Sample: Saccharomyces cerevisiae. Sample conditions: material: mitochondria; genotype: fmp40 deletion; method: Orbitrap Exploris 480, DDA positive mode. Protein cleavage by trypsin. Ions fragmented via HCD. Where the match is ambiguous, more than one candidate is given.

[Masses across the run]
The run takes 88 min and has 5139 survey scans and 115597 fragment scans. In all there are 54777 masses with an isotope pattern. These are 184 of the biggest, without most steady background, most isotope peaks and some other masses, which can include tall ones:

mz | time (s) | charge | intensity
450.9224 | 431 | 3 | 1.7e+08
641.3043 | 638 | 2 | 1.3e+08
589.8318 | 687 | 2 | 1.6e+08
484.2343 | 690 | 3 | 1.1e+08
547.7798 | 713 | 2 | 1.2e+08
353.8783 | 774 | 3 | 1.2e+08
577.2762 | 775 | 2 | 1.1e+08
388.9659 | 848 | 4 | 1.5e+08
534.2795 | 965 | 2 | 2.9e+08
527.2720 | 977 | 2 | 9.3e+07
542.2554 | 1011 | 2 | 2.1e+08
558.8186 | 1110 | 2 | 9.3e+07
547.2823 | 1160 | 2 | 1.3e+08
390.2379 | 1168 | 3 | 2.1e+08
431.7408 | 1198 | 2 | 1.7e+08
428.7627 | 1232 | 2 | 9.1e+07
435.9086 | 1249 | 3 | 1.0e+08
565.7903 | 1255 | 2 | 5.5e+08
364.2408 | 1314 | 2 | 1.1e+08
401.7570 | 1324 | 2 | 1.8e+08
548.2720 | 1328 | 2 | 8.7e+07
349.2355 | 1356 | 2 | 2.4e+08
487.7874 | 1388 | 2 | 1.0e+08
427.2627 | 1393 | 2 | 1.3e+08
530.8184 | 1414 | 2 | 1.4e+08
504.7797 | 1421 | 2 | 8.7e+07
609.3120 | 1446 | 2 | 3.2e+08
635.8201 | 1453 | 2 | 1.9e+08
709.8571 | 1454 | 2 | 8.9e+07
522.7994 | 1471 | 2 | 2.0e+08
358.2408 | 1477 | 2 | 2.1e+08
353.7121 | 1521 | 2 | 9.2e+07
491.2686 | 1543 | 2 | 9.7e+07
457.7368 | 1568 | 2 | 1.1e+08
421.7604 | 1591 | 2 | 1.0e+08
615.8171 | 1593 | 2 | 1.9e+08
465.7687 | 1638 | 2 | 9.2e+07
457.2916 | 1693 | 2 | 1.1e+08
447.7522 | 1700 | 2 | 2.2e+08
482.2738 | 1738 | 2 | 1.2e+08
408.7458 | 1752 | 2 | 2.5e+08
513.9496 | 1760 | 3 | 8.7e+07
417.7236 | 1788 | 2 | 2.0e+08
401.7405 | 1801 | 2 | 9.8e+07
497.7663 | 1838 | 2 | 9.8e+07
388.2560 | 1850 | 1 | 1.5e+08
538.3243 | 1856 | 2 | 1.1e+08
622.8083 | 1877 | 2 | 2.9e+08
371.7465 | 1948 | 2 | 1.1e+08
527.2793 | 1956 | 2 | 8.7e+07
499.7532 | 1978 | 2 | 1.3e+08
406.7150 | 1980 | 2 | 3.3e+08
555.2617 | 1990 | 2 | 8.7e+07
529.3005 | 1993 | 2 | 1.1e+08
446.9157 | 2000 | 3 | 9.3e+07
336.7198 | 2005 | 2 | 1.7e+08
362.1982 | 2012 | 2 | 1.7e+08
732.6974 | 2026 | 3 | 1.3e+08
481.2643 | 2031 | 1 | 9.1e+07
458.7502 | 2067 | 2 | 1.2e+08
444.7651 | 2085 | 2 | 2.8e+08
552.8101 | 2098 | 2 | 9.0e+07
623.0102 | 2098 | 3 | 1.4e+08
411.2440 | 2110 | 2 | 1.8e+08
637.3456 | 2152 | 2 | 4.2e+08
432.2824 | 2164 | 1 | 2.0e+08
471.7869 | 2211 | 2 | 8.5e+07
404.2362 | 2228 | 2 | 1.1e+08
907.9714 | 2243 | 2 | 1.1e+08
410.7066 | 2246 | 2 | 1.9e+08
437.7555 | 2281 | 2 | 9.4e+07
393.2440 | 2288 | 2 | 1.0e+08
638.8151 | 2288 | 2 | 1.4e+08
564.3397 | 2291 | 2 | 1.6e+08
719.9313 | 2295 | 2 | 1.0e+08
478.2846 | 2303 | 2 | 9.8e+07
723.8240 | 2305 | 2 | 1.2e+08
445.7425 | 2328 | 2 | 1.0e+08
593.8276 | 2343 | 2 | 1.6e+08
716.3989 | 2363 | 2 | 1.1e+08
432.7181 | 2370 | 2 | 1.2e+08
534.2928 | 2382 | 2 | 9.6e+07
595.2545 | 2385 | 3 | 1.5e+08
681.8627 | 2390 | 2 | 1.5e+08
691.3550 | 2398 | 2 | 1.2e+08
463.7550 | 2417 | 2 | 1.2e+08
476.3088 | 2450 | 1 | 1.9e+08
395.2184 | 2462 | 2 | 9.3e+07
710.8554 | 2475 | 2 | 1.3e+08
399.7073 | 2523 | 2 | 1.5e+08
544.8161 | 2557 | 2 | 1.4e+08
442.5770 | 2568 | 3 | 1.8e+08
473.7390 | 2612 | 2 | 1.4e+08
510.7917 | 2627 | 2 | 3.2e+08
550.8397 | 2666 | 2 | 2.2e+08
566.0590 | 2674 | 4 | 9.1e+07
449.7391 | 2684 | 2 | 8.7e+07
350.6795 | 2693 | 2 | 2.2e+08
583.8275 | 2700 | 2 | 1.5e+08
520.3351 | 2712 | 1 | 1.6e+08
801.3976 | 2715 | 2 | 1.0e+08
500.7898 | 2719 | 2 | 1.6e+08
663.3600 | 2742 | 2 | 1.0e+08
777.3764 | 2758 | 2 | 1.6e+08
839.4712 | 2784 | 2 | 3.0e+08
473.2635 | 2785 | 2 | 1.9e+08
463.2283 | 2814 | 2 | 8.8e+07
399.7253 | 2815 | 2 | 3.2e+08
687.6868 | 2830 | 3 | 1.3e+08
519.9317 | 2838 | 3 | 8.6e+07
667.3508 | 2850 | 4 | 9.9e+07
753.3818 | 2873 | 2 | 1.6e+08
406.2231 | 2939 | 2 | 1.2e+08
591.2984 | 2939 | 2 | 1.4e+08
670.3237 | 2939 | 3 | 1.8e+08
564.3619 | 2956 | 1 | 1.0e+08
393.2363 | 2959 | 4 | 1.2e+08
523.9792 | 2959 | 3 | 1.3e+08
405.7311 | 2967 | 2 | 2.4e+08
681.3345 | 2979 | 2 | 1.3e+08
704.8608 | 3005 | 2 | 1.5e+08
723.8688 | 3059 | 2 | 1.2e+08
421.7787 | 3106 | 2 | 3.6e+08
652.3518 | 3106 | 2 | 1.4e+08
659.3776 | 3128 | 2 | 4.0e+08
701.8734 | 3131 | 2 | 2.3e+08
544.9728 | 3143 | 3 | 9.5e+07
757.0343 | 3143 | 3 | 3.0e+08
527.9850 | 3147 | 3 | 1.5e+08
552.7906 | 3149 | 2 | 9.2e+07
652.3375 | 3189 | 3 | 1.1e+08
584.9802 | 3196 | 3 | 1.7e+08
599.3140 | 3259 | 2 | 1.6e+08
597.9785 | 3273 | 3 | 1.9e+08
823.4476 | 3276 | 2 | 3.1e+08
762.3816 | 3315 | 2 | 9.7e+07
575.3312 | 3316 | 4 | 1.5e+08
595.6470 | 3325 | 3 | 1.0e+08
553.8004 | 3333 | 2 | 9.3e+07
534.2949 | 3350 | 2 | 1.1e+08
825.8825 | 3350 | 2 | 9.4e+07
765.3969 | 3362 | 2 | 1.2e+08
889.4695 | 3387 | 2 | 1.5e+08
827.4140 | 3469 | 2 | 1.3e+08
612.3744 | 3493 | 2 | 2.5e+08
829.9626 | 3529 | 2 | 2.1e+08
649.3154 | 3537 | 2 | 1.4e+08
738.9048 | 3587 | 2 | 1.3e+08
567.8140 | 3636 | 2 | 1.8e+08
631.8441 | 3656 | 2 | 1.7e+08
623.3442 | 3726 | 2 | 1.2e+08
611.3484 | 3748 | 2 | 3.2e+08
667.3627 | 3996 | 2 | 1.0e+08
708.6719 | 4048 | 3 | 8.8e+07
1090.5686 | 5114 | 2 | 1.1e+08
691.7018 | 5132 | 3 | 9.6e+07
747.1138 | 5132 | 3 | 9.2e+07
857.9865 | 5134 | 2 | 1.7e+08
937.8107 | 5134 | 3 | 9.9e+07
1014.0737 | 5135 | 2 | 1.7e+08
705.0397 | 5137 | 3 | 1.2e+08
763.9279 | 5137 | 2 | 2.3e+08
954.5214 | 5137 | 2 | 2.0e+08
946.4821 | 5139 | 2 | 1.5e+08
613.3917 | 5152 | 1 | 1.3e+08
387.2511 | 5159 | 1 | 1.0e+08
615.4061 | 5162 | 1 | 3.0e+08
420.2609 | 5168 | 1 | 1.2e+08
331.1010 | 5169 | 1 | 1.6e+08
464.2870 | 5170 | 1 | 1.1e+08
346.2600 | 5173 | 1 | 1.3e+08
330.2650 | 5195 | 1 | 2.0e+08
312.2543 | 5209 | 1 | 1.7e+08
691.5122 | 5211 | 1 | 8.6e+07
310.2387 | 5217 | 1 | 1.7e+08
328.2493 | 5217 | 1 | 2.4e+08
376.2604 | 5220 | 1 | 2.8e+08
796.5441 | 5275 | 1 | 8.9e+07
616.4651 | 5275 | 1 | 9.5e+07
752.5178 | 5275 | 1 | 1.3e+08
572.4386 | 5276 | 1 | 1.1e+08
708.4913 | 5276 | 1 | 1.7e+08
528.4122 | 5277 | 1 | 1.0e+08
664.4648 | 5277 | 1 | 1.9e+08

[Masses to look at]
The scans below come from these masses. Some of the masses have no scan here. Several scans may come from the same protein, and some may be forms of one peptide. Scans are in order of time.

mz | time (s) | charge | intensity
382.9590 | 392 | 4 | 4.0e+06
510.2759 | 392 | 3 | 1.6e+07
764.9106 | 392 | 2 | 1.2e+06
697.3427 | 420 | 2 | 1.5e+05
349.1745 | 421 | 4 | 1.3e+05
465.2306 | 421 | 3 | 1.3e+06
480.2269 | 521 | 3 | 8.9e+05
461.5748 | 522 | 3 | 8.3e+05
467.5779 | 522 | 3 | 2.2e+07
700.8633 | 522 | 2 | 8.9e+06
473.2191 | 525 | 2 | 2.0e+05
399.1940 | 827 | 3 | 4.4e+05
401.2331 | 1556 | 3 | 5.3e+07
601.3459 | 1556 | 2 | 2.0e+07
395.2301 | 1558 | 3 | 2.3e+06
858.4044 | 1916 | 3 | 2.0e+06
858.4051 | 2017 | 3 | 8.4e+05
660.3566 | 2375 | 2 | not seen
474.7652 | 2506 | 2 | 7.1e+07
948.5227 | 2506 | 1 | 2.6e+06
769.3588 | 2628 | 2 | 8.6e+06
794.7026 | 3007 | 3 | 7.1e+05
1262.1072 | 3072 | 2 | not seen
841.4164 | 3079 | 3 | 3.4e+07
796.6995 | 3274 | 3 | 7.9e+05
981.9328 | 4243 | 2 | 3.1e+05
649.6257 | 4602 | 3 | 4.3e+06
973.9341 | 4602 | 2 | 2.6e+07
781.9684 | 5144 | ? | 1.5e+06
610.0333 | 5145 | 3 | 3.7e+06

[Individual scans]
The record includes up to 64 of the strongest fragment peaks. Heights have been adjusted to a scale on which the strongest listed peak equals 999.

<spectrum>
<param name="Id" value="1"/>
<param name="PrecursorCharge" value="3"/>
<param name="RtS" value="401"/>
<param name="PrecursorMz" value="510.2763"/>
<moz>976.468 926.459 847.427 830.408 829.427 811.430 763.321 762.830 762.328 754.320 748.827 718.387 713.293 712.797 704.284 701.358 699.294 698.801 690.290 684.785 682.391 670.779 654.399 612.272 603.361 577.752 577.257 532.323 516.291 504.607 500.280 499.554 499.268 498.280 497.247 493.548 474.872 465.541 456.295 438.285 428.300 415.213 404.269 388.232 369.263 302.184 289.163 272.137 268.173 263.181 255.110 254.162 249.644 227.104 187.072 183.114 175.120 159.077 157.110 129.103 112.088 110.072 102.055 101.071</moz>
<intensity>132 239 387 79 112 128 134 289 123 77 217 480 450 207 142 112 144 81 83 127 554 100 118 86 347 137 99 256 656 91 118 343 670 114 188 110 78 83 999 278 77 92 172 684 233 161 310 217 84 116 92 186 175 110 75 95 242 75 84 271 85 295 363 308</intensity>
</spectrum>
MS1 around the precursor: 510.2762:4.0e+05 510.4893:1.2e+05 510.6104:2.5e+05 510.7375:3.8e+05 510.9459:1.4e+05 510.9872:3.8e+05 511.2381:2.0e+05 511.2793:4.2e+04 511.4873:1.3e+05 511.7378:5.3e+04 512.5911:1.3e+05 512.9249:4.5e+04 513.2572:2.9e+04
Peak annotations: 101.071 [immonium Q] | 102.055 [immonium E] | 112.088 [immonium R-17] | 129.103 [y1-18] | 268.173 [b5-18^2] | 302.184 [y5^2] | 369.263 [b3] | 404.269 [y3] | 415.213 [y7-18^2] | 428.300 [a4] | 438.285 [b4-18] | 456.295 [b4] | 504.607 [p-17^3] | 532.323 [y4] | 603.361 [y5] | 654.399 [a6] | 682.391 [b6] | 701.358 [y6-17] | 718.387 [y6] | 811.430 [b7] | 829.427 [y7-18] | 830.408 [y7-17] | 847.427 [y7] | 926.459 [b8] | 976.468 [y8]
Candidates, best first:
1. RVISPEEDAQTRK (secure)
Protein: Mitochondrial outer membrane protein OM45 (OM45, P16547)

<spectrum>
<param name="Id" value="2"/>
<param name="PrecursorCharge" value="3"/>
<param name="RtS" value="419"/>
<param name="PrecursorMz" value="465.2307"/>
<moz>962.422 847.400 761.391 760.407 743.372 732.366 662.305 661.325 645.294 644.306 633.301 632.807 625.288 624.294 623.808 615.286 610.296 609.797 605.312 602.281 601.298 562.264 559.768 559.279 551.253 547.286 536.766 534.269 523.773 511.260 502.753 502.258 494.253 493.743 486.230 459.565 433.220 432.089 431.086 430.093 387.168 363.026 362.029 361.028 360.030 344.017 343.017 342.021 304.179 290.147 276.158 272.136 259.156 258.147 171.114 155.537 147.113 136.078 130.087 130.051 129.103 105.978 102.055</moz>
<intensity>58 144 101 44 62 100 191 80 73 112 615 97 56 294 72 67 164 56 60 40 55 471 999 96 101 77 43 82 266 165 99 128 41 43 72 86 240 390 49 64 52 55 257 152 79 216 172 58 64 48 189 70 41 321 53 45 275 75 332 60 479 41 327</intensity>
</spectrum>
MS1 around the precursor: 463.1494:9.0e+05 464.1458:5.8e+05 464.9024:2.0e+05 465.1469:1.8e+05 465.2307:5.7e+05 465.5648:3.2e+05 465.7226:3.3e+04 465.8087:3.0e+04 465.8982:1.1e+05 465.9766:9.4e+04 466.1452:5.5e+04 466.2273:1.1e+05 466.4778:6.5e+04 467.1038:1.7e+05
Peak annotations: 102.055 [immonium E] | 129.103 [y1-18] | 130.087 [y1-17] | 147.113 [y1] | 171.114 [AV internal] | 258.147 [y2-18] | 272.136 [DR internal] | 276.158 [y2] | 304.179 [b2] | 433.220 [b3] | 459.565 [p-17^3] | 486.230 [VDRN[+0.9840] internal] | 493.743 [b8-17^2] | 502.258 [b8^2] | 534.269 [a4] | 547.286 [y4] | 551.253 [b9-17^2] | 559.768 [b9^2] | 562.264 [b4] | 605.312 [a5] | 610.296 [y10-18^2] | 615.286 [b5-18] | 624.294 [b10^2] | 633.301 [b5] | 644.306 [y5-18] | 645.294 [y5-17] | 662.305 [y5] | 732.366 [b6] | 743.372 [y6-18] | 761.391 [y6] | 847.400 [b7]
Candidates, best first:
1. RFEEAVDRN[+0.9840]EK (secure)
Protein: Mitochondrial outer membrane protein OM45 (OM45, P16547)

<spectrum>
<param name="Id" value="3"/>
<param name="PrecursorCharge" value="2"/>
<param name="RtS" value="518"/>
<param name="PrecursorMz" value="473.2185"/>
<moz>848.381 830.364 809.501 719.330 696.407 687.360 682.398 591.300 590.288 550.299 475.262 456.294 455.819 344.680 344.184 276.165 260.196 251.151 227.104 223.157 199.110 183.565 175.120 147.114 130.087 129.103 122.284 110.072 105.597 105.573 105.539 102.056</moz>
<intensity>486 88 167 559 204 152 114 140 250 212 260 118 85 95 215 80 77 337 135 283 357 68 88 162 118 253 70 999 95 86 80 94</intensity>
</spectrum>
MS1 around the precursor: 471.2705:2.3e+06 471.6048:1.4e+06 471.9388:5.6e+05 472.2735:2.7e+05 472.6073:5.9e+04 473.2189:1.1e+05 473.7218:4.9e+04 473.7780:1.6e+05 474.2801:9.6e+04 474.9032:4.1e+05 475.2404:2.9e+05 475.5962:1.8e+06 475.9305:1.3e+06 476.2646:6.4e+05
Peak annotations: 102.056 [immonium E] | 175.120 [y1] | 199.110 [a2] | 227.104 [b2] | 276.165 [y2] | 475.262 [y4] | 590.288 [y5] | 719.330 [y6] | 830.364 [y7-18] | 848.381 [y7]
Candidates, best first:
1. PEEDAQTR (secure)
Protein: Mitochondrial outer membrane protein OM45 (OM45, P16547)

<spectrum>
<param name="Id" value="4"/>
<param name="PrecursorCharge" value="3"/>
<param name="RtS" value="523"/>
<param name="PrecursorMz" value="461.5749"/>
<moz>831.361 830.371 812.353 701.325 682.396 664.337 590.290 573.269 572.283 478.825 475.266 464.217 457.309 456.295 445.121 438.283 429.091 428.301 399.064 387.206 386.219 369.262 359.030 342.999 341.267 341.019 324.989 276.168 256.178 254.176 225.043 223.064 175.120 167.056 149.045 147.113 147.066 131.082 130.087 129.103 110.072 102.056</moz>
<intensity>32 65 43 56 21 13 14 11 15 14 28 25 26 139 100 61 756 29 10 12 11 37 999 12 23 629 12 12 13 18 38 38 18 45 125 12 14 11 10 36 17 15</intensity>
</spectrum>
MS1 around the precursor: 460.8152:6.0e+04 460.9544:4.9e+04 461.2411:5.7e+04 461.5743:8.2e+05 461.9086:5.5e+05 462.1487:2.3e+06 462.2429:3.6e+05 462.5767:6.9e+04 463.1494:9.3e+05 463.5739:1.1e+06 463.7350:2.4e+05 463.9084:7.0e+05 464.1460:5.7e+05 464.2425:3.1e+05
Against scan 1, this peptide measures about 146.10 Da lighter. The peaks in common include scan 1's b3, b4 and b6. Shifted by that mass: scan 1's y7 to 701.325 (y6 here), y8 to 830.371 (y7 here).
Peak annotations: 102.056 [immonium E] | 175.120 [y1] | 256.178 [b2] | 276.168 [y2] | 341.267 [a3] | 369.262 [b3] | 386.219 [y3-18] | 387.206 [y3-17] | 428.301 [a4] | 438.283 [b4-18] | 456.295 [b4] | 464.217 [y8^2] | 475.266 [y4] | 572.283 [y5-18] | 573.269 [y5-17] | 590.290 [y5] | 682.396 [b6] | 701.325 [y6] | 812.353 [y7-18] | 830.371 [y7]
Candidates, best first:
1. RVISPEE[-18.0106]DAQTR (probable)
Protein: Mitochondrial outer membrane protein OM45 (OM45, P16547)

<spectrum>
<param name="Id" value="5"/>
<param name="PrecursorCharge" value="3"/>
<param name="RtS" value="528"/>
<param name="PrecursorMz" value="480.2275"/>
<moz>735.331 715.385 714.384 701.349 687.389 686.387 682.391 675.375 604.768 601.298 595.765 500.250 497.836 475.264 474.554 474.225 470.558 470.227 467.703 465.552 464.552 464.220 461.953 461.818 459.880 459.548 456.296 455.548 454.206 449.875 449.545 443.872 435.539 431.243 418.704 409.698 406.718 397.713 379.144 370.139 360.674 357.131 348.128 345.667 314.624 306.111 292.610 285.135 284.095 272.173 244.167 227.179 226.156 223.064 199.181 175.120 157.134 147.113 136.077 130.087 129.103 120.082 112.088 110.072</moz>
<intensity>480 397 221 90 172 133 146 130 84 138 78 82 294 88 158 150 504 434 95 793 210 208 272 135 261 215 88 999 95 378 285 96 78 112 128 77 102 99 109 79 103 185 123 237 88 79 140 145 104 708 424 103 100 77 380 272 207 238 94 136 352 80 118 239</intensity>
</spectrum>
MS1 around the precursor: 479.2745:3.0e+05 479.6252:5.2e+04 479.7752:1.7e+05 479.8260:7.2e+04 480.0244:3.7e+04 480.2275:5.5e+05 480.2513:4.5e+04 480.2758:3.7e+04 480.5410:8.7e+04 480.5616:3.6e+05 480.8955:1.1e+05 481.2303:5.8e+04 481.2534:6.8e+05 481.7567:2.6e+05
Peak annotations: 112.088 [immonium R-17] | 175.120 [y1] | 306.111 [y5-17^2] | 314.624 [y5^2] | 370.139 [y6-18^2] | 379.144 [y6^2] | 397.713 [b7-17^2] | 456.296 [b4] | 474.225 [p-18^3] | 474.554 [p-17^3] | 475.264 [y4] | 682.391 [b6]
Candidates, best first:
1. RVISPEEDAQTR with a calcium ion in place of two protons (+37.947 Da); the site is not settled (uncertain)
Protein: Mitochondrial outer membrane protein OM45 (OM45, P16547), if the peptide is right

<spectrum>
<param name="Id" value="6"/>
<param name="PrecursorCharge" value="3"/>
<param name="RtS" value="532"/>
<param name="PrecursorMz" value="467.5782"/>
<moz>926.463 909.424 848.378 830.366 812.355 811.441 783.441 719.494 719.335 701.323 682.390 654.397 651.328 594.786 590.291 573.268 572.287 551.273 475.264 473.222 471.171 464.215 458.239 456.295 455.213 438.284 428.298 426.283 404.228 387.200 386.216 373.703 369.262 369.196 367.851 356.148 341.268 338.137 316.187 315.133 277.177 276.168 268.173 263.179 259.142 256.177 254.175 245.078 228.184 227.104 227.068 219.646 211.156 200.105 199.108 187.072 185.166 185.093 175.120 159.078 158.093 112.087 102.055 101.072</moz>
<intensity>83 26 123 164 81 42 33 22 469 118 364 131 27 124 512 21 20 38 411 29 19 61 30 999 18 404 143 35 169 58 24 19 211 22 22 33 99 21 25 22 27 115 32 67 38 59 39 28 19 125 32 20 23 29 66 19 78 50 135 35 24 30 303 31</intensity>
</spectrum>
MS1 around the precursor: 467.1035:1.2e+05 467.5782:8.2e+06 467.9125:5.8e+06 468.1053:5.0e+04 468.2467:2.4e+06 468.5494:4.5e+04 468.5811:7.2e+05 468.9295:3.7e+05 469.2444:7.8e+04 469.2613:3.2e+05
Relative to scan 4, this peptide measures about 18.01 Da heavier. Recurring here: that scan's b2, b3, b4, b6, y1, y2, y4 and y5. Moved by the same mass, divided by the ion's charge: scan 4's y6 to 719.335, y7 to 848.378, y8^2 to 473.222.
Peak annotations: 101.072 [immonium Q] | 102.055 [immonium E] | 112.087 [immonium R-17] | 158.093 [y1-17] | 159.078 [DA-28 internal] | 175.120 [y1] | 185.093 [SP internal] | 187.072 [DA internal] | 199.108 [PE-28 internal] | 200.105 [AQ internal] | 219.646 [b4-18^2] | 227.068 [ED-18 internal] | 227.104 [PE internal] | 228.184 [a2] | 245.078 [ED internal] | 256.177 [b2] | 259.142 [y2-17] | 268.173 [b5-18^2] | 276.168 [y2] | 277.177 [b5^2] | 315.133 [DAQ internal] | 338.137 [PEE-18 internal] | 341.268 [a3] | 356.148 [PEE internal] | 369.262 [b3] | 386.216 [y3-18] | 387.200 [y3-17] | 404.228 [y3] | 428.298 [a4] | 438.284 [b4-18] | 456.295 [b4] | 458.239 [y4-17] | 464.215 [y8-18^2] | 471.171 [PEED internal] | 473.222 [y8^2] | 475.264 [y4] | 572.287 [y5-18] | 590.291 [y5] | 654.397 [a6] | 682.390 [b6] | 701.323 [y6-18] | 719.335 [y6] | 783.441 [a7] | 811.441 [b7] | 830.366 [y7-18] | 848.378 [y7] | 926.463 [b8]
Candidates, best first:
1. RVISPEEDAQTR (secure)
Protein: Mitochondrial outer membrane protein OM45 (OM45, P16547)

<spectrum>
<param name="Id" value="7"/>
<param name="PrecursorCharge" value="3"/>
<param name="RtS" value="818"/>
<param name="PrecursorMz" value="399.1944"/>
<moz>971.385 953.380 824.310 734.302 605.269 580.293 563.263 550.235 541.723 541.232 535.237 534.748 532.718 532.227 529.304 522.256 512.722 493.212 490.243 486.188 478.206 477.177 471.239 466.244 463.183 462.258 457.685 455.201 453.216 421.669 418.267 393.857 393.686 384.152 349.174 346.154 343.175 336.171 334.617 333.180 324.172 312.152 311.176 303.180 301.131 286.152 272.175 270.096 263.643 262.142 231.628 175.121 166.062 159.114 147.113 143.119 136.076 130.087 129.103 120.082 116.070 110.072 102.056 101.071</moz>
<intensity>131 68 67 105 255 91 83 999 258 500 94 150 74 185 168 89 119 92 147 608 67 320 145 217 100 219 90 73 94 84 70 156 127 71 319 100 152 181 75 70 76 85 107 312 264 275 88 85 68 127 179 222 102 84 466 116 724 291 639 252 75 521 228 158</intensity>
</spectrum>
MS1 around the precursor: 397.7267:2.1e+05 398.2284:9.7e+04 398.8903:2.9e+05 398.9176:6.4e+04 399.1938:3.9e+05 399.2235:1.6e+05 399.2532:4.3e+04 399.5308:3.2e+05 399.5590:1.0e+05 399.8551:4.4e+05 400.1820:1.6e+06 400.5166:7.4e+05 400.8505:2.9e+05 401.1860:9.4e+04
Peak annotations: 102.056 [immonium E] | 120.082 [immonium F] | 129.103 [y1-18] | 130.087 [y1-17] | 147.113 [y1] | 231.628 [y4^2] | 262.142 [y2] | 343.175 [b3] | 349.174 [y3] | 462.258 [y4] | 490.243 [b4] | 605.269 [b5] | 734.302 [b6]
Candidates, best first:
1. ARDFN[+0.9840]ELSDK (secure)
Protein: Mitochondrial outer membrane protein OM45 (OM45, P16547)

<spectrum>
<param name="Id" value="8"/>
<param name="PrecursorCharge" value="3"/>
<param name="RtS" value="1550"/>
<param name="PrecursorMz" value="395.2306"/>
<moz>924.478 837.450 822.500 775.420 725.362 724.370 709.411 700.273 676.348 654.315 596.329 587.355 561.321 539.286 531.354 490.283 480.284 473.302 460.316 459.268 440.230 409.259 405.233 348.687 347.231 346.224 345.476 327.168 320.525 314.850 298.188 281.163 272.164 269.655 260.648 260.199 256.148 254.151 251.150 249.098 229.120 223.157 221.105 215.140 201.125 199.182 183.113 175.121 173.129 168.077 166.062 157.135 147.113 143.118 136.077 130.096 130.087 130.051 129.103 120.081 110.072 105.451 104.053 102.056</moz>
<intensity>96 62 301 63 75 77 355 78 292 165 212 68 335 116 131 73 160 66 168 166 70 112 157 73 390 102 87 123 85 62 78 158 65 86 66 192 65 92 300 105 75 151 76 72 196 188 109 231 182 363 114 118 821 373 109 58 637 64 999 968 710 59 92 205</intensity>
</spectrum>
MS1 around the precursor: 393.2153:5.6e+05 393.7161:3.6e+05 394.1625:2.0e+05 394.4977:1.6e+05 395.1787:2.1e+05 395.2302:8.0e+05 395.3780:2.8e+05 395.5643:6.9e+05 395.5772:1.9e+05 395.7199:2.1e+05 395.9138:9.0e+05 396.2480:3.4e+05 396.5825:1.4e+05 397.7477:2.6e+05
Peak annotations: 102.056 [immonium E] | 129.103 [y1-18] | 130.087 [y1-17] | 147.113 [y1] | 168.077 [b2-18] | 254.151 [ALS-18 internal] | 260.199 [y2] | 269.655 [b5-18^2] | 272.164 [ALS internal] | 281.163 [b3-18] | 327.168 [b6^2] | 347.231 [y3] | 409.259 [b4-18] | 460.316 [y4] | 531.354 [y5] | 539.286 [b5-17] | 724.370 [b7] | 837.450 [b8] | 924.478 [b9]
Candidates, best first:
1. QGIKED[-18.0106]ALSLK (uncertain)
2. QGIKE[-18.0106]DALSLK (outside chance)
Protein: Mitochondrial outer membrane protein OM45 (OM45, P16547), if the peptide is right

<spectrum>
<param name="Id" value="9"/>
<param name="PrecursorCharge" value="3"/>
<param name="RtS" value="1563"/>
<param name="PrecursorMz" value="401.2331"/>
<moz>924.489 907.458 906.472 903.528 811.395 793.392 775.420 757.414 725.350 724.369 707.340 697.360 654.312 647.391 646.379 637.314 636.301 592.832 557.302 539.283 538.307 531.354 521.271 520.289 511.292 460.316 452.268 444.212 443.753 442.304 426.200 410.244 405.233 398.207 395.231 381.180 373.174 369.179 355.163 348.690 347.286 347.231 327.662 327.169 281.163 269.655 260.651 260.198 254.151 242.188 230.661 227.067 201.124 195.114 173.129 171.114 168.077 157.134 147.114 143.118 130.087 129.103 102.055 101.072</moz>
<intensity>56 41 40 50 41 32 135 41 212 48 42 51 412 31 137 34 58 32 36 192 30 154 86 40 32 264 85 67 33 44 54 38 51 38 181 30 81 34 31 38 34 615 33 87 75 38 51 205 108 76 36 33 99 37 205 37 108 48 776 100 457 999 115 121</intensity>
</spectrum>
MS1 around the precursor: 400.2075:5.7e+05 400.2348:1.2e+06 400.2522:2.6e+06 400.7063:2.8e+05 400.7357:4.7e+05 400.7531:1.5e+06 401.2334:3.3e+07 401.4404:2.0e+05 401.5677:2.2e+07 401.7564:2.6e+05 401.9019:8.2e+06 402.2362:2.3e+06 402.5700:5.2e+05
Peak annotations: 101.072 [a1] | 102.055 [immonium E] | 129.103 [y1-18] | 130.087 [y1-17] | 143.118 [GI-28 internal] | 147.114 [y1] | 168.077 [b2-18] | 171.114 [GI internal] | 173.129 [LS-28 internal] | 201.124 [LS internal] | 230.661 [y4^2] | 242.188 [y2-18] | 260.198 [y2] | 269.655 [b5-18^2] | 281.163 [b3-18] | 327.169 [b6-18^2] | 327.662 [b6-17^2] | 347.231 [y3] | 355.163 [KED-18 internal] | 373.174 [KED internal] | 395.231 [p-18^3] | 410.244 [b4-17] | 442.304 [y4-18] | 443.753 [y8-17^2] | 444.212 [KEDA internal] | 452.268 [y8^2] | 460.316 [y4] | 531.354 [y5] | 538.307 [b5-18] | 539.283 [b5-17] | 646.379 [y6] | 654.312 [b6-17] | 724.369 [b7-18] | 725.350 [b7-17] | 757.414 [y7-18] | 775.420 [y7] | 903.528 [y8] | 924.489 [b9-18]
Candidates, best first:
1. QGIKEDALSLK (secure)
Protein: Mitochondrial outer membrane protein OM45 (OM45, P16547)

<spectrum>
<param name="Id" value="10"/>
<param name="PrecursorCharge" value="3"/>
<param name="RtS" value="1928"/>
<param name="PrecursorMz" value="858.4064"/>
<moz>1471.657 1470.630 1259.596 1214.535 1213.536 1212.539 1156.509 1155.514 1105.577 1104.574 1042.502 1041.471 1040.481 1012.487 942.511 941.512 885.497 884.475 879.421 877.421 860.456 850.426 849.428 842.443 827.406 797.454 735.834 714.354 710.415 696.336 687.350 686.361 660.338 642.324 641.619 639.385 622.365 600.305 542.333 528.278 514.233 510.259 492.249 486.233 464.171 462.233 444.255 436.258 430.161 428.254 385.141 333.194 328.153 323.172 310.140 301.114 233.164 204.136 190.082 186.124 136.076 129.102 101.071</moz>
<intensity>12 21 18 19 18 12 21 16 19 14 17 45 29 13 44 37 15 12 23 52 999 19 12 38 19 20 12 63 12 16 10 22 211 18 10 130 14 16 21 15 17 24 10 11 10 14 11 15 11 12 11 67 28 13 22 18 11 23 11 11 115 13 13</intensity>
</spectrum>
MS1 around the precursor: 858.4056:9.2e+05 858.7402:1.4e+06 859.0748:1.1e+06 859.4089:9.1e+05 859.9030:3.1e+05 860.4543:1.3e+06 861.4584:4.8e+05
Peak annotations: 101.071 [immonium Q] | 129.102 [y1-18] | 136.076 [immonium Y] | 186.124 [y2-18] | 204.136 [y2] | 301.114 [EGN internal] | 323.172 [PPQ internal] | 428.254 [y4-17] | 430.161 [N[+0.9840]GQE internal] | 436.258 [PPQL internal] | 542.333 [y5] | 622.365 [y6-17] | 639.385 [y6] | 686.361 [a7] | 696.336 [b7-18] | 710.415 [y7] | 714.354 [b7] | 797.454 [y8] | 849.428 [a8] | 877.421 [b8] | 884.475 [y9] | 941.512 [y10] | 942.511 [y10 M+1] | 1012.487 [a9] | 1040.481 [b9] | 1104.574 [y11] | 1155.514 [b10] | 1156.509 [b10 M+1] | 1212.539 [b11]
Candidates, best first:
1. REGNVSAYYN[+0.9840]GQEYGSSAPPQLGK (uncertain)
Protein: Mitochondrial outer membrane protein OM45 (OM45, P16547), if the peptide is right

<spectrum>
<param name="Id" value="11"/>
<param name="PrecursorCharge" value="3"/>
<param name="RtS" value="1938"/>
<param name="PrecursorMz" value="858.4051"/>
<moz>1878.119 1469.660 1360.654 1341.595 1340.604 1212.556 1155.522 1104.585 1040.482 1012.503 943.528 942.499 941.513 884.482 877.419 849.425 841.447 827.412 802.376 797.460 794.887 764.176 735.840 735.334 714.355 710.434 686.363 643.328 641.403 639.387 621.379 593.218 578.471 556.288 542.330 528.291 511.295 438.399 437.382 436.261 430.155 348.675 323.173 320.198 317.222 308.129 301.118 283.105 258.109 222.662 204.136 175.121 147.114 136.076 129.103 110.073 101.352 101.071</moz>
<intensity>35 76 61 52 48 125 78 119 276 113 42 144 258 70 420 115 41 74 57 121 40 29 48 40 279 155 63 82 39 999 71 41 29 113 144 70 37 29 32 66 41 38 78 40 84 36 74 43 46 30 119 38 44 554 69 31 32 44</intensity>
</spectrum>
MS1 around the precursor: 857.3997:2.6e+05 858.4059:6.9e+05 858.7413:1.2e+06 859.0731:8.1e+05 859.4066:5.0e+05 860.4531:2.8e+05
Peak annotations: 101.071 [immonium Q] | 129.103 [y1-18] | 136.076 [immonium Y] | 147.114 [y1] | 204.136 [y2] | 258.109 [QE internal] | 283.105 [EGN-18 internal] | 301.118 [EGN internal] | 308.129 [YGS internal] | 317.222 [y3] | 320.198 [y6^2] | 323.173 [PPQ internal] | 348.675 [b7-18^2] | 436.261 [PPQL internal] | 528.291 [a5] | 542.330 [y5] | 556.288 [b5] | 639.387 [y6] | 643.328 [b6] | 686.363 [a7] | 710.434 [y7] | 714.355 [b7] | 735.334 [b13^2] | 735.840 [b13^2 M+1] | 797.460 [y8] | 849.425 [a8] | 877.419 [b8] | 884.482 [y9] | 941.513 [y10] | 1040.482 [b9] | 1104.585 [y11] | 1155.522 [b10] | 1212.556 [b11] | 1340.604 [b12] | 1469.660 [b13]
Candidates, best first:
1. REGNVSAYYN[+0.9840]GQEYGSSAPPQLGK (probable)
Protein: Mitochondrial outer membrane protein OM45 (OM45, P16547)

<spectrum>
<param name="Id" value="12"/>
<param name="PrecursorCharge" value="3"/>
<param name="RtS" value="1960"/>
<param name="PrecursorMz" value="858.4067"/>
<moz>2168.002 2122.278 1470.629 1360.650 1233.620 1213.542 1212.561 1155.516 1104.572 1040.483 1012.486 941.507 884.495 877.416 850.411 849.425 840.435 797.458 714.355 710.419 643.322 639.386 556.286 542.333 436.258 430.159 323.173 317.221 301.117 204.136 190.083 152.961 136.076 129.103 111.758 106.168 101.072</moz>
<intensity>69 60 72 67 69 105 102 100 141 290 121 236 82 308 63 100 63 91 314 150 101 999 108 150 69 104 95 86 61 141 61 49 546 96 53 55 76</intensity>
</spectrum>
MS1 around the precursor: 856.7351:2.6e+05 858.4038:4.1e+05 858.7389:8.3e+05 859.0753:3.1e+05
Same precursor as scan 11 and at about the same time. Shared peaks include scan 11's y3, y5, y6, y7, y8, y9, y10 and y11.
Peak annotations: 101.072 [immonium Q] | 129.103 [y1-18] | 136.076 [immonium Y] | 204.136 [y2] | 301.117 [EGN internal] | 317.221 [y3] | 323.173 [PPQ internal] | 430.159 [N[+0.9840]GQE internal] | 436.258 [PPQL internal] | 542.333 [y5] | 556.286 [b5] | 639.386 [y6] | 643.322 [b6] | 710.419 [y7] | 714.355 [b7] | 797.458 [y8] | 849.425 [a8] | 877.416 [b8] | 884.495 [y9] | 941.507 [y10] | 1012.486 [a9] | 1040.483 [b9] | 1104.572 [y11] | 1155.516 [b10] | 1233.620 [y12]
Candidates, best first:
1. REGNVSAYYN[+0.9840]GQEYGSSAPPQLGK (probable)
Protein: Mitochondrial outer membrane protein OM45 (OM45, P16547)

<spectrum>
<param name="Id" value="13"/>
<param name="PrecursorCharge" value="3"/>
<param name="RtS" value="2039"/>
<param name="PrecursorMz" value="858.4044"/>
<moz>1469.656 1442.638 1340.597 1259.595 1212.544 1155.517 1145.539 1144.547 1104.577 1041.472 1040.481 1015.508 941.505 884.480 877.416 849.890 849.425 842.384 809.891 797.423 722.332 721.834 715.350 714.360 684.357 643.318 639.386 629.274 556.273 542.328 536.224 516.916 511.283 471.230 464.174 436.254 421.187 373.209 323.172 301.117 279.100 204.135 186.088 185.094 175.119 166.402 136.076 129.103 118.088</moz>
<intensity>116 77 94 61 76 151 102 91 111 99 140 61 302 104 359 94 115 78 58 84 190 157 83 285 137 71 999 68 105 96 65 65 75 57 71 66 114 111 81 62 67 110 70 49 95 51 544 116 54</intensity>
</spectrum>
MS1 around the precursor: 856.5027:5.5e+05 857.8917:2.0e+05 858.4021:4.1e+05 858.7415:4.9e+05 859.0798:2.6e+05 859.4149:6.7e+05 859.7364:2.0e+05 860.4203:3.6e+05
The same precursor as scan 11, but 2 min later. Recurring here: that scan's b12, b13, y2, y5, y6, y9, y10 and y11.
Peak annotations: 129.103 [y1-18] | 136.076 [immonium Y] | 186.088 [GQ internal] | 204.135 [y2] | 279.100 [YN[+0.9840] internal] | 301.117 [EGN internal] | 323.172 [PPQ internal] | 436.254 [PPQL internal] | 542.328 [y5] | 556.273 [b5] | 639.386 [y6] | 643.318 [b6] | 714.360 [b7] | 849.425 [a8] | 877.416 [b8] | 884.480 [y9] | 941.505 [y10] | 1040.481 [b9] | 1104.577 [y11] | 1144.547 [y22^2] | 1155.517 [b10] | 1212.544 [b11] | 1340.597 [b12] | 1469.656 [b13]
Candidates, best first:
1. REGNVSAYYN[+0.9840]GQEYGSSAPPQLGK (secure)
Protein: Mitochondrial outer membrane protein OM45 (OM45, P16547)

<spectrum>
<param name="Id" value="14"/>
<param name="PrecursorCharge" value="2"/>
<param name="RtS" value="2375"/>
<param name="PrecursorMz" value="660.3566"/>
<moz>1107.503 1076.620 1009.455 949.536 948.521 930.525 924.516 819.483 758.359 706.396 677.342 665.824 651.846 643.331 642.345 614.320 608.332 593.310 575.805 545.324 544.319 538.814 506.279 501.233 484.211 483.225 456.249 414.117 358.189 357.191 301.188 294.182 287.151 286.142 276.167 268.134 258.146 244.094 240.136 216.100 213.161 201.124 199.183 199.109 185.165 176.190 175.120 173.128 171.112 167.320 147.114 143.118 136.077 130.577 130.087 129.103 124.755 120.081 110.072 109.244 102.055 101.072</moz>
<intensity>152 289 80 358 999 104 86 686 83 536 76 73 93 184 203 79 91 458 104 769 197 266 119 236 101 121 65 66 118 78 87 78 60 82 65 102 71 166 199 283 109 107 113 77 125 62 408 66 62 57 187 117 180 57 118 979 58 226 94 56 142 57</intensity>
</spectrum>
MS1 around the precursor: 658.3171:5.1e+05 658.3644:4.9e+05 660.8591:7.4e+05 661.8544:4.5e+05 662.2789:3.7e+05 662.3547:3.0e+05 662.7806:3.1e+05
Peak annotations: 102.055 [immonium E] | 173.128 [LS-28 internal] | 175.120 [y1] | 201.124 [LS internal] | 216.100 [a2] | 240.136 [EK-18 internal] | 244.094 [b2] | 258.146 [EK internal] | 483.225 [b4-18] | 484.211 [b4-17] | 501.233 [b4] | 506.279 [y4] | 538.814 [y9^2] | 593.310 [y5] | 614.320 [b5] | 651.846 [p-17^2] | 706.396 [y6] | 819.483 [y7] | 948.521 [y8] | 1076.620 [y9]
Candidates, best first:
1. NEKELLSTVMR (secure)
Protein: Mitochondrial outer membrane protein OM45 (OM45, P16547)

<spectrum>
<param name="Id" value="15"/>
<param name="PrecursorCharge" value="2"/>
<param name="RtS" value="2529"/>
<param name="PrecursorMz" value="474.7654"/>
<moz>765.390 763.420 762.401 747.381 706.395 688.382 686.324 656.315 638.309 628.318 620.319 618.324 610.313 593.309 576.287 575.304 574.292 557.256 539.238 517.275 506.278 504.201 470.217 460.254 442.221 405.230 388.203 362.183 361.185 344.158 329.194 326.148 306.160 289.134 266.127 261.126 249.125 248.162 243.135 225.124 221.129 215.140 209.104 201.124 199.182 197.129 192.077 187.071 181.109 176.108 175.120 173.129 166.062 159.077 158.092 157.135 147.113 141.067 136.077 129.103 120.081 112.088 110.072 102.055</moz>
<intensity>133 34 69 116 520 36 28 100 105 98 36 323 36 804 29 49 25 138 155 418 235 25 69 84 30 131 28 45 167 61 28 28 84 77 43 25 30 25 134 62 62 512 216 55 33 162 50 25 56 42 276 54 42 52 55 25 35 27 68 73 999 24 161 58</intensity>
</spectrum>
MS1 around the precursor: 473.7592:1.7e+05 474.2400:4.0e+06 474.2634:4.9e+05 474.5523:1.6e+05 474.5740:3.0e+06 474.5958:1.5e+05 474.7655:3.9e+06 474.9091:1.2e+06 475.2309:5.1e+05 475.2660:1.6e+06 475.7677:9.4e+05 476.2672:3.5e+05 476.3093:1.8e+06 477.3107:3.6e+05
Compared with scan 14, the neutral mass is about 371.18 Da lighter. Shared peaks include that scan's y1, y4, y5 and y6. Moved by the same mass: scan 14's b5 to 243.135 (b2 here).
Peak annotations: 102.055 [a1] | 112.088 [immonium R-17] | 158.092 [y1-17] | 175.120 [y1] | 215.140 [a2] | 225.124 [b2-18] | 243.135 [b2] | 289.134 [y2-17] | 306.160 [y2] | 388.203 [y3-17] | 405.230 [y3] | 506.278 [y4] | 575.304 [y5-18] | 576.287 [y5-17] | 593.309 [y5] | 688.382 [y6-18] | 706.395 [y6]
Candidates, best first:
1. ELLSTVMR (secure)
Protein: Mitochondrial outer membrane protein OM45 (OM45, P16547)

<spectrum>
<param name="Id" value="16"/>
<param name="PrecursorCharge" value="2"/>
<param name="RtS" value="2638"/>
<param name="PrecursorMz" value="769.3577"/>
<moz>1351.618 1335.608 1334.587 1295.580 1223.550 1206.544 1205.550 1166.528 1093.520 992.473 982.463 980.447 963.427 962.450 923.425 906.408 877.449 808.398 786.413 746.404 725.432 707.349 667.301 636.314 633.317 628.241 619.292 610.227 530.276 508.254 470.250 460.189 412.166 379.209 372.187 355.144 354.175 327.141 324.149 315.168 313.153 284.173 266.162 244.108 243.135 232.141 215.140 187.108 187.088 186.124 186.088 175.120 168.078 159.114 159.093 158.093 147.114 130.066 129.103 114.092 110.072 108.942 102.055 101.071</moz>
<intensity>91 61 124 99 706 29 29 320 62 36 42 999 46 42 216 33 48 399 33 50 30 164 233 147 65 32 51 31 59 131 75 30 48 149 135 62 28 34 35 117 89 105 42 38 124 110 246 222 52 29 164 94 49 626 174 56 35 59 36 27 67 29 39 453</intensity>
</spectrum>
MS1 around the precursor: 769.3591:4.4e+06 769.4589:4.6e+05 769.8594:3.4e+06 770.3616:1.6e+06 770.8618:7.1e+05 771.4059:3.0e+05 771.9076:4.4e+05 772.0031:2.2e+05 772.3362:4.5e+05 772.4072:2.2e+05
Peak annotations: 101.071 [immonium Q] | 102.055 [immonium E] | 158.093 [y1-17] | 159.093 [immonium W] | 159.114 [a2] | 175.120 [y1] | 186.088 [QG internal] | 187.108 [b2] | 232.141 [y2] | 244.108 [GW internal] | 315.168 [b3] | 354.175 [b4-18] | 372.187 [b4] | 379.209 [y3] | 508.254 [y4] | 619.292 [y5-17] | 636.314 [y5] | 667.301 [y12-18^2] | 707.349 [y6] | 808.398 [y7] | 923.425 [y8] | 963.427 [y9-17] | 980.447 [y9] | 1166.528 [y10] | 1223.550 [y11] | 1334.587 [y12-17] | 1351.618 [y12]
Candidates, best first:
1. SVQGWGDTAQEFGR (secure)
Protein: Mitochondrial outer membrane protein OM45 (OM45, P16547)

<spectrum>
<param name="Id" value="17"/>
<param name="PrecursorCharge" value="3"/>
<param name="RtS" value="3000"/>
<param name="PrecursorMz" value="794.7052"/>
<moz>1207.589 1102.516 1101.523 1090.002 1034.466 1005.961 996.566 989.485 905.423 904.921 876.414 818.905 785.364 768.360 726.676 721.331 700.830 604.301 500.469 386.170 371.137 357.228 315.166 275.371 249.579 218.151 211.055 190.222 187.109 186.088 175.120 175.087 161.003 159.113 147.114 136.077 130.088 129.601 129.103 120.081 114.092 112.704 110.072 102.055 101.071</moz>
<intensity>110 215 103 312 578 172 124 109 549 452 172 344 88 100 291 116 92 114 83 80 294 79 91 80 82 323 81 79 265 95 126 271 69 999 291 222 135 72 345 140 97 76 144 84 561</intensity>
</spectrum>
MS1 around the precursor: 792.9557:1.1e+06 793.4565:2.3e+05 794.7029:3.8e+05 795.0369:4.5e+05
Peak annotations: 101.071 [immonium Q] | 102.055 [immonium E] | 120.081 [immonium F] | 129.103 [y1-18] | 130.088 [y1-17] | 147.114 [y1] | 159.113 [a2] | 186.088 [QG internal] | 187.109 [b2] | 218.151 [y2] | 315.166 [b3] | 604.301 [y10^2] | 768.360 [b14^2] | 818.905 [y14^2] | 876.414 [y15^2] | 904.921 [y16^2] | 905.423 [y16^2 M+1] | 1005.961 [y17^2] | 1034.466 [y18^2] | 1090.002 [y19-17^2] | 1207.589 [y10]
Candidates, best first:
1. SVQGW[+15.9949]GDTAQEFGREELEEAK (probable)
Protein: Mitochondrial outer membrane protein OM45 (OM45, P16547)

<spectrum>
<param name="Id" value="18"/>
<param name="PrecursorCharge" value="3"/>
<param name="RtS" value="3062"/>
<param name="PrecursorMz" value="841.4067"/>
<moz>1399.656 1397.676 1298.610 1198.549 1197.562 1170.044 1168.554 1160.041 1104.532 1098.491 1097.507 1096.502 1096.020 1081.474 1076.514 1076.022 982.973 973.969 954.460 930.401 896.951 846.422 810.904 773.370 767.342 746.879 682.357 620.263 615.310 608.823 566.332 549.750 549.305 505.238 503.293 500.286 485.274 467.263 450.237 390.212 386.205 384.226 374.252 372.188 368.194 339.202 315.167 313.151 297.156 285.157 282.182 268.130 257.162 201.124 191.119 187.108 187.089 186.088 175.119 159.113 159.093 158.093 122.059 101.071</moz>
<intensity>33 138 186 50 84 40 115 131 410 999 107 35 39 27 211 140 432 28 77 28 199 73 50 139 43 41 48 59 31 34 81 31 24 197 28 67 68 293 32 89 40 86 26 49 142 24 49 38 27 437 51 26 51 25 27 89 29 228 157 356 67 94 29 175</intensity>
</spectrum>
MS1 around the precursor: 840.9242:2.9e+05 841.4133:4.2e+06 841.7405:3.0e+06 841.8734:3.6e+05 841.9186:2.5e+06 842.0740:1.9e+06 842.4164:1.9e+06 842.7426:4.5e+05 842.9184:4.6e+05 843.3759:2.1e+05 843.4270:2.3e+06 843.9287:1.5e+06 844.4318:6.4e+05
Against scan 16, this peptide measures about 984.50 Da heavier. Recurring here: that scan's b2, b3, b4 and y1.
Peak annotations: 101.071 [immonium Q] | 158.093 [y1-17] | 159.093 [immonium W] | 159.113 [a2] | 175.119 [y1] | 187.108 [b2] | 285.157 [VQG internal] | 297.156 [b3-18] | 315.167 [b3] | 372.188 [b4] | 374.252 [y3] | 503.293 [y4] | 608.823 [y10^2] | 615.310 [y5-17] | 682.357 [y11^2] | 746.879 [y12^2] | 810.904 [y13^2] | 846.422 [y14^2] | 896.951 [y15^2] | 954.460 [y16^2] | 973.969 [y17-18^2] | 982.973 [y17^2] | 1076.022 [y18^2] | 1076.514 [y18^2 M+1] | 1096.020 [y19-17^2] | 1104.532 [y19^2] | 1160.041 [y20-17^2] | 1168.554 [y20^2]
Candidates, best first:
1. SVQGWGDTAQEFGREELEEAKR (secure)
Protein: Mitochondrial outer membrane protein OM45 (OM45, P16547)

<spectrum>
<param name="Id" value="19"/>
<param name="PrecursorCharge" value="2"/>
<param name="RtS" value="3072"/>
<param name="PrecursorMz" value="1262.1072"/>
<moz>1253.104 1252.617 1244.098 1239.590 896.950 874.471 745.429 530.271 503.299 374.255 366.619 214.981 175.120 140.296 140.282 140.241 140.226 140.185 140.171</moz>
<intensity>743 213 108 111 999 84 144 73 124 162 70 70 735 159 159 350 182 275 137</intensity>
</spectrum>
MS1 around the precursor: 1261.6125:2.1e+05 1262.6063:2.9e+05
Peak annotations: 175.120 [y1] | 374.255 [y3] | 503.299 [y4] | 745.429 [y6] | 874.471 [y7] | 896.950 [y15^2] | 1252.617 [p-18^2] | 1253.104 [p-17^2]
Candidates, best first:
1. SVQGWGDTAQEFGREELEEAKR via the M+1 peak (probable)
Protein: Mitochondrial outer membrane protein OM45 (OM45, P16547)

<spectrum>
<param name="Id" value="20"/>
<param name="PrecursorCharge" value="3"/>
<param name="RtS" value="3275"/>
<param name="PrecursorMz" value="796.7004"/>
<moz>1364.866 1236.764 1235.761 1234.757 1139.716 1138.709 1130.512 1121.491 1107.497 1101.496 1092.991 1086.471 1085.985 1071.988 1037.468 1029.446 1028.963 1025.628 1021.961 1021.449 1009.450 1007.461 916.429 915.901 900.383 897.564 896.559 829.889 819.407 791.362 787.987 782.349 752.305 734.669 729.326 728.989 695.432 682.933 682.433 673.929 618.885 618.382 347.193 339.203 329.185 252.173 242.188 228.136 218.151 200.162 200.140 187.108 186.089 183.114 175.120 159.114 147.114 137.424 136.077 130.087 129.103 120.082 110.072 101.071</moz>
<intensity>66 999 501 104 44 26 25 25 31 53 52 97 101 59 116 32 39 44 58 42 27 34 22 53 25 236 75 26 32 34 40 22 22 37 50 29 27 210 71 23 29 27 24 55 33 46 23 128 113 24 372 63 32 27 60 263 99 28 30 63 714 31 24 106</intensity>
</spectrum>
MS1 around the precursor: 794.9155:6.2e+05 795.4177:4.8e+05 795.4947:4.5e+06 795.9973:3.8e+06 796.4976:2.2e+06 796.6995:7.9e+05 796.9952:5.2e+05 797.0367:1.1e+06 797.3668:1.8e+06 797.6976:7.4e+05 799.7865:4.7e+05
Peak annotations: 101.071 [immonium Q] | 120.082 [immonium F] | 129.103 [y1-18] | 130.087 [y1-17] | 147.114 [y1] | 159.114 [a2] | 187.108 [b2] | 200.140 [y2-18] | 218.151 [y2] | 329.185 [y3-18] | 347.193 [y3] | 734.669 [y19^3] | 752.305 [b7] | 900.383 [b16^2] | 915.901 [y16^2] | 1021.449 [b18^2] | 1028.963 [y18-17^2] | 1037.468 [y18^2] | 1085.985 [b19^2] | 1092.991 [y19-17^2] | 1101.496 [y19^2] | 1121.491 [b20^2]
Candidates, best first:
1. SVQGWGDTAQEFGREELEEAK, carrying a sodium ion in place of a proton (+21.982 Da) at an undetermined site (uncertain)
Protein: Mitochondrial outer membrane protein OM45 (OM45, P16547), if the peptide is right

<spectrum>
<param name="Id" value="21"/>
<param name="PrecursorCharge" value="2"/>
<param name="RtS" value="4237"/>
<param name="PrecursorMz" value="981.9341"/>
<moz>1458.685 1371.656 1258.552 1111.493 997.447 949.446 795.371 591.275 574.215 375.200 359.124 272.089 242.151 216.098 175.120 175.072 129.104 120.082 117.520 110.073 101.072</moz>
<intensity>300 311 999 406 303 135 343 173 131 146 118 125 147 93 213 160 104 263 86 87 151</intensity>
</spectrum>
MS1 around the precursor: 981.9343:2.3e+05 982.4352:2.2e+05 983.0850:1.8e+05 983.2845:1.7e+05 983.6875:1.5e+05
Peak annotations: 101.072 [immonium Q] | 120.082 [immonium F] | 175.072 [a2] | 175.120 [y1] | 216.098 [SQ internal] | 272.089 [b3-18] | 359.124 [b4-18] | 375.200 [y3] | 574.215 [b6-18] | 591.275 [y5] | 795.371 [y7] | 997.447 [y8] | 1111.493 [y9] | 1258.552 [y10] | 1371.656 [y11] | 1458.685 [y12]
Candidates, best first:
1. DSSSQSIFNW[+15.9949]GFSEAER (probable)
Protein: Mitochondrial outer membrane protein OM45 (OM45, P16547)

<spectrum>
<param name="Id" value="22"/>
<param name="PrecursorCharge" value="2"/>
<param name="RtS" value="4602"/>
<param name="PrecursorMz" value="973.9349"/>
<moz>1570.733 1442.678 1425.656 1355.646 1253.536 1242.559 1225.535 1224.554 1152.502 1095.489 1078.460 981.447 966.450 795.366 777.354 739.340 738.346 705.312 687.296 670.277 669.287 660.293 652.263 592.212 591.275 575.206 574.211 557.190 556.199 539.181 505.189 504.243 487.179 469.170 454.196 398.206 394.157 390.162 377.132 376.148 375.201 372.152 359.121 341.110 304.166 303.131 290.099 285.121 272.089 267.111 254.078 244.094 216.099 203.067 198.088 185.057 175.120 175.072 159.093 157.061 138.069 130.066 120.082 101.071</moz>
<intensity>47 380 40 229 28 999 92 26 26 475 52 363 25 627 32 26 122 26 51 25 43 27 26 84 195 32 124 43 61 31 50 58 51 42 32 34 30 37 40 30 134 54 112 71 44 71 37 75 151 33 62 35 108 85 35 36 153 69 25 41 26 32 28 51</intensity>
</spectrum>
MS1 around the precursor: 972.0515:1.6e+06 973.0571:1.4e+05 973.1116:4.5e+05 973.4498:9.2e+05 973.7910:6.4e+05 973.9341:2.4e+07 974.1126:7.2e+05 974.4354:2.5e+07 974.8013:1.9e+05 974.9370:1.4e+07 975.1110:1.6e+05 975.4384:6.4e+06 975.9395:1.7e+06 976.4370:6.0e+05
Relative to scan 21, the neutral mass is about 16.00 Da lighter. The peaks in common include scan 21's y1, y3, y5 and y7. Moved by the same mass: scan 21's y8 to 981.447, y9 to 1095.489, y10 to 1242.559, y11 to 1355.646, y12 to 1442.678.
Peak annotations: 101.071 [immonium Q] | 120.082 [immonium F] | 159.093 [immonium W] | 175.072 [a2] | 175.120 [y1] | 185.057 [b2-18] | 198.088 [SQ-18 internal] | 203.067 [b2] | 216.099 [SQ internal] | 272.089 [b3-18] | 285.121 [SSQ-18 internal] | 290.099 [b3] | 303.131 [SSQ internal] | 304.166 [y2] | 359.121 [b4-18] | 375.201 [y3] | 377.132 [b4] | 390.162 [SSSQ internal] | 487.179 [b5-18] | 504.243 [y4] | 505.189 [b5] | 574.211 [b6-18] | 591.275 [y5] | 687.296 [b7-18] | 705.312 [b7] | 738.346 [y6] | 777.354 [y7-18] | 795.366 [y7] | 981.447 [y8] | 1078.460 [y9-17] | 1095.489 [y9] | 1152.502 [b10] | 1224.554 [y10-18] | 1225.535 [y10-17] | 1242.559 [y10] | 1355.646 [y11] | 1425.656 [y12-17] | 1442.678 [y12] | 1570.733 [y13]
Candidates, best first:
1. DSSSQSIFNWGFSEAER (secure)
Protein: Mitochondrial outer membrane protein OM45 (OM45, P16547)

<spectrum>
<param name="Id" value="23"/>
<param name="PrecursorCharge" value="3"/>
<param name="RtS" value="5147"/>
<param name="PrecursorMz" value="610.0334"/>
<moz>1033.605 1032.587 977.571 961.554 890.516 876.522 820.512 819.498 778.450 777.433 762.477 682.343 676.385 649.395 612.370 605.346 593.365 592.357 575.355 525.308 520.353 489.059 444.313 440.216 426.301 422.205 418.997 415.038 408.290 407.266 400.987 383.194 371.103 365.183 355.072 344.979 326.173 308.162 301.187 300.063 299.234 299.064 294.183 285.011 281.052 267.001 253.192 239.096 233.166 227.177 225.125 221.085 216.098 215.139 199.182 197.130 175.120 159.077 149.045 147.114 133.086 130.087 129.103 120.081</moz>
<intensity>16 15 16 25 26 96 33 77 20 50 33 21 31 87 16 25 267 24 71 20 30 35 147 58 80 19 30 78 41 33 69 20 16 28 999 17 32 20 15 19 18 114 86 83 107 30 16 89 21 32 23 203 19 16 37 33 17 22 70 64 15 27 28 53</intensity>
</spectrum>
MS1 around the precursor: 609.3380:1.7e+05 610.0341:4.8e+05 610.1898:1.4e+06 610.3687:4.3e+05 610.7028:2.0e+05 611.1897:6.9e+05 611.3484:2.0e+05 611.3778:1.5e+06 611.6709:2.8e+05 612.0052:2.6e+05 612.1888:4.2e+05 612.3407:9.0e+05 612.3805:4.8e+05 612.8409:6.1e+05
Peak annotations: 175.120 [y1] | 199.182 [a2] | 227.177 [b2] | 605.346 [y5] | 612.370 [b7] | 676.385 [y6] | 777.433 [y7] | 890.516 [y8] | 961.554 [y9] | 1032.587 [y10]
Candidates, best first:
1. IIVGSAALAAAITASIMVR (probable)
Protein: Mitochondrial outer membrane protein OM45 (OM45, P16547)

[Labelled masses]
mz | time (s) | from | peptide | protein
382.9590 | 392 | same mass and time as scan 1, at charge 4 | RVISPEEDAQTRK | OM45
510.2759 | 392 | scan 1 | RVISPEEDAQTRK | OM45
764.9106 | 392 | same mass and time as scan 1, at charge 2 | RVISPEEDAQTRK | OM45
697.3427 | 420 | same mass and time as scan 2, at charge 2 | RFEEAVDRN[+0.9840]EK | OM45
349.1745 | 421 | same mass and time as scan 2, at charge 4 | RFEEAVDRN[+0.9840]EK | OM45
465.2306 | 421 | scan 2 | RFEEAVDRN[+0.9840]EK | OM45
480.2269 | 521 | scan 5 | RVISPEEDAQTR, carrying a calcium ion in place of two protons (+37.947 Da) at an undetermined site (only a guess) | OM45, if the peptide is right
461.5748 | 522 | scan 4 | RVISPEE[-18.0106]DAQTR | OM45
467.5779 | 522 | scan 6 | RVISPEEDAQTR | OM45
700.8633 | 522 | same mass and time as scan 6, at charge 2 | RVISPEEDAQTR | OM45
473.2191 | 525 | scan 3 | PEEDAQTR | OM45
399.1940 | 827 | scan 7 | ARDFN[+0.9840]ELSDK | OM45
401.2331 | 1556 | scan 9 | QGIKEDALSLK | OM45
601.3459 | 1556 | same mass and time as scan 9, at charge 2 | QGIKEDALSLK | OM45
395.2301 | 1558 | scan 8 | QGIKED[-18.0106]ALSLK (uncertain) | OM45, if the peptide is right
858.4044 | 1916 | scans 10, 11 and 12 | REGNVSAYYN[+0.9840]GQEYGSSAPPQLGK | OM45
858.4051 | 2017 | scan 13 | REGNVSAYYN[+0.9840]GQEYGSSAPPQLGK | OM45
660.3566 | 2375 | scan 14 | NEKELLSTVMR | OM45
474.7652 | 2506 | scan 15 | ELLSTVMR | OM45
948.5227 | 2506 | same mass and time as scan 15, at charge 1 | ELLSTVMR | OM45
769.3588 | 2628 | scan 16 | SVQGWGDTAQEFGR | OM45
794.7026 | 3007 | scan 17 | SVQGW[+15.9949]GDTAQEFGREELEEAK | OM45
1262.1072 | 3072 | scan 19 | SVQGWGDTAQEFGREELEEAKR via the M+1 peak | OM45
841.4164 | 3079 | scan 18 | SVQGWGDTAQEFGREELEEAKR | OM45
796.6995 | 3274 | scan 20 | SVQGWGDTAQEFGREELEEAK with a sodium ion in place of a proton (+21.982 Da) (unlocalised) (only a guess) | OM45, if the peptide is right
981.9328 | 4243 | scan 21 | DSSSQSIFNW[+15.9949]GFSEAER | OM45
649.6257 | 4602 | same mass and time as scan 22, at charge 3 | DSSSQSIFNWGFSEAER | OM45
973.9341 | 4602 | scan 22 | DSSSQSIFNWGFSEAER | OM45
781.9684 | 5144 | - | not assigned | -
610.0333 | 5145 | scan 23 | IIVGSAALAAAITASIMVR | OM45

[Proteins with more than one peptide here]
- Scans 1, 2, 3, 4, 6, 7, 9, 11, 12, 13, 14, 15, 16, 17, 18, 19, 21, 22 and 23: 14 peptides of Mitochondrial outer membrane protein OM45 (OM45, P16547). These scans cover residues 5-23, 32-55, 61-71, 91-103, 111-127, 142-160, 179-188 and 219-240 of its 393 residues. Scans 5, 8, 10 and 20 may belong here too.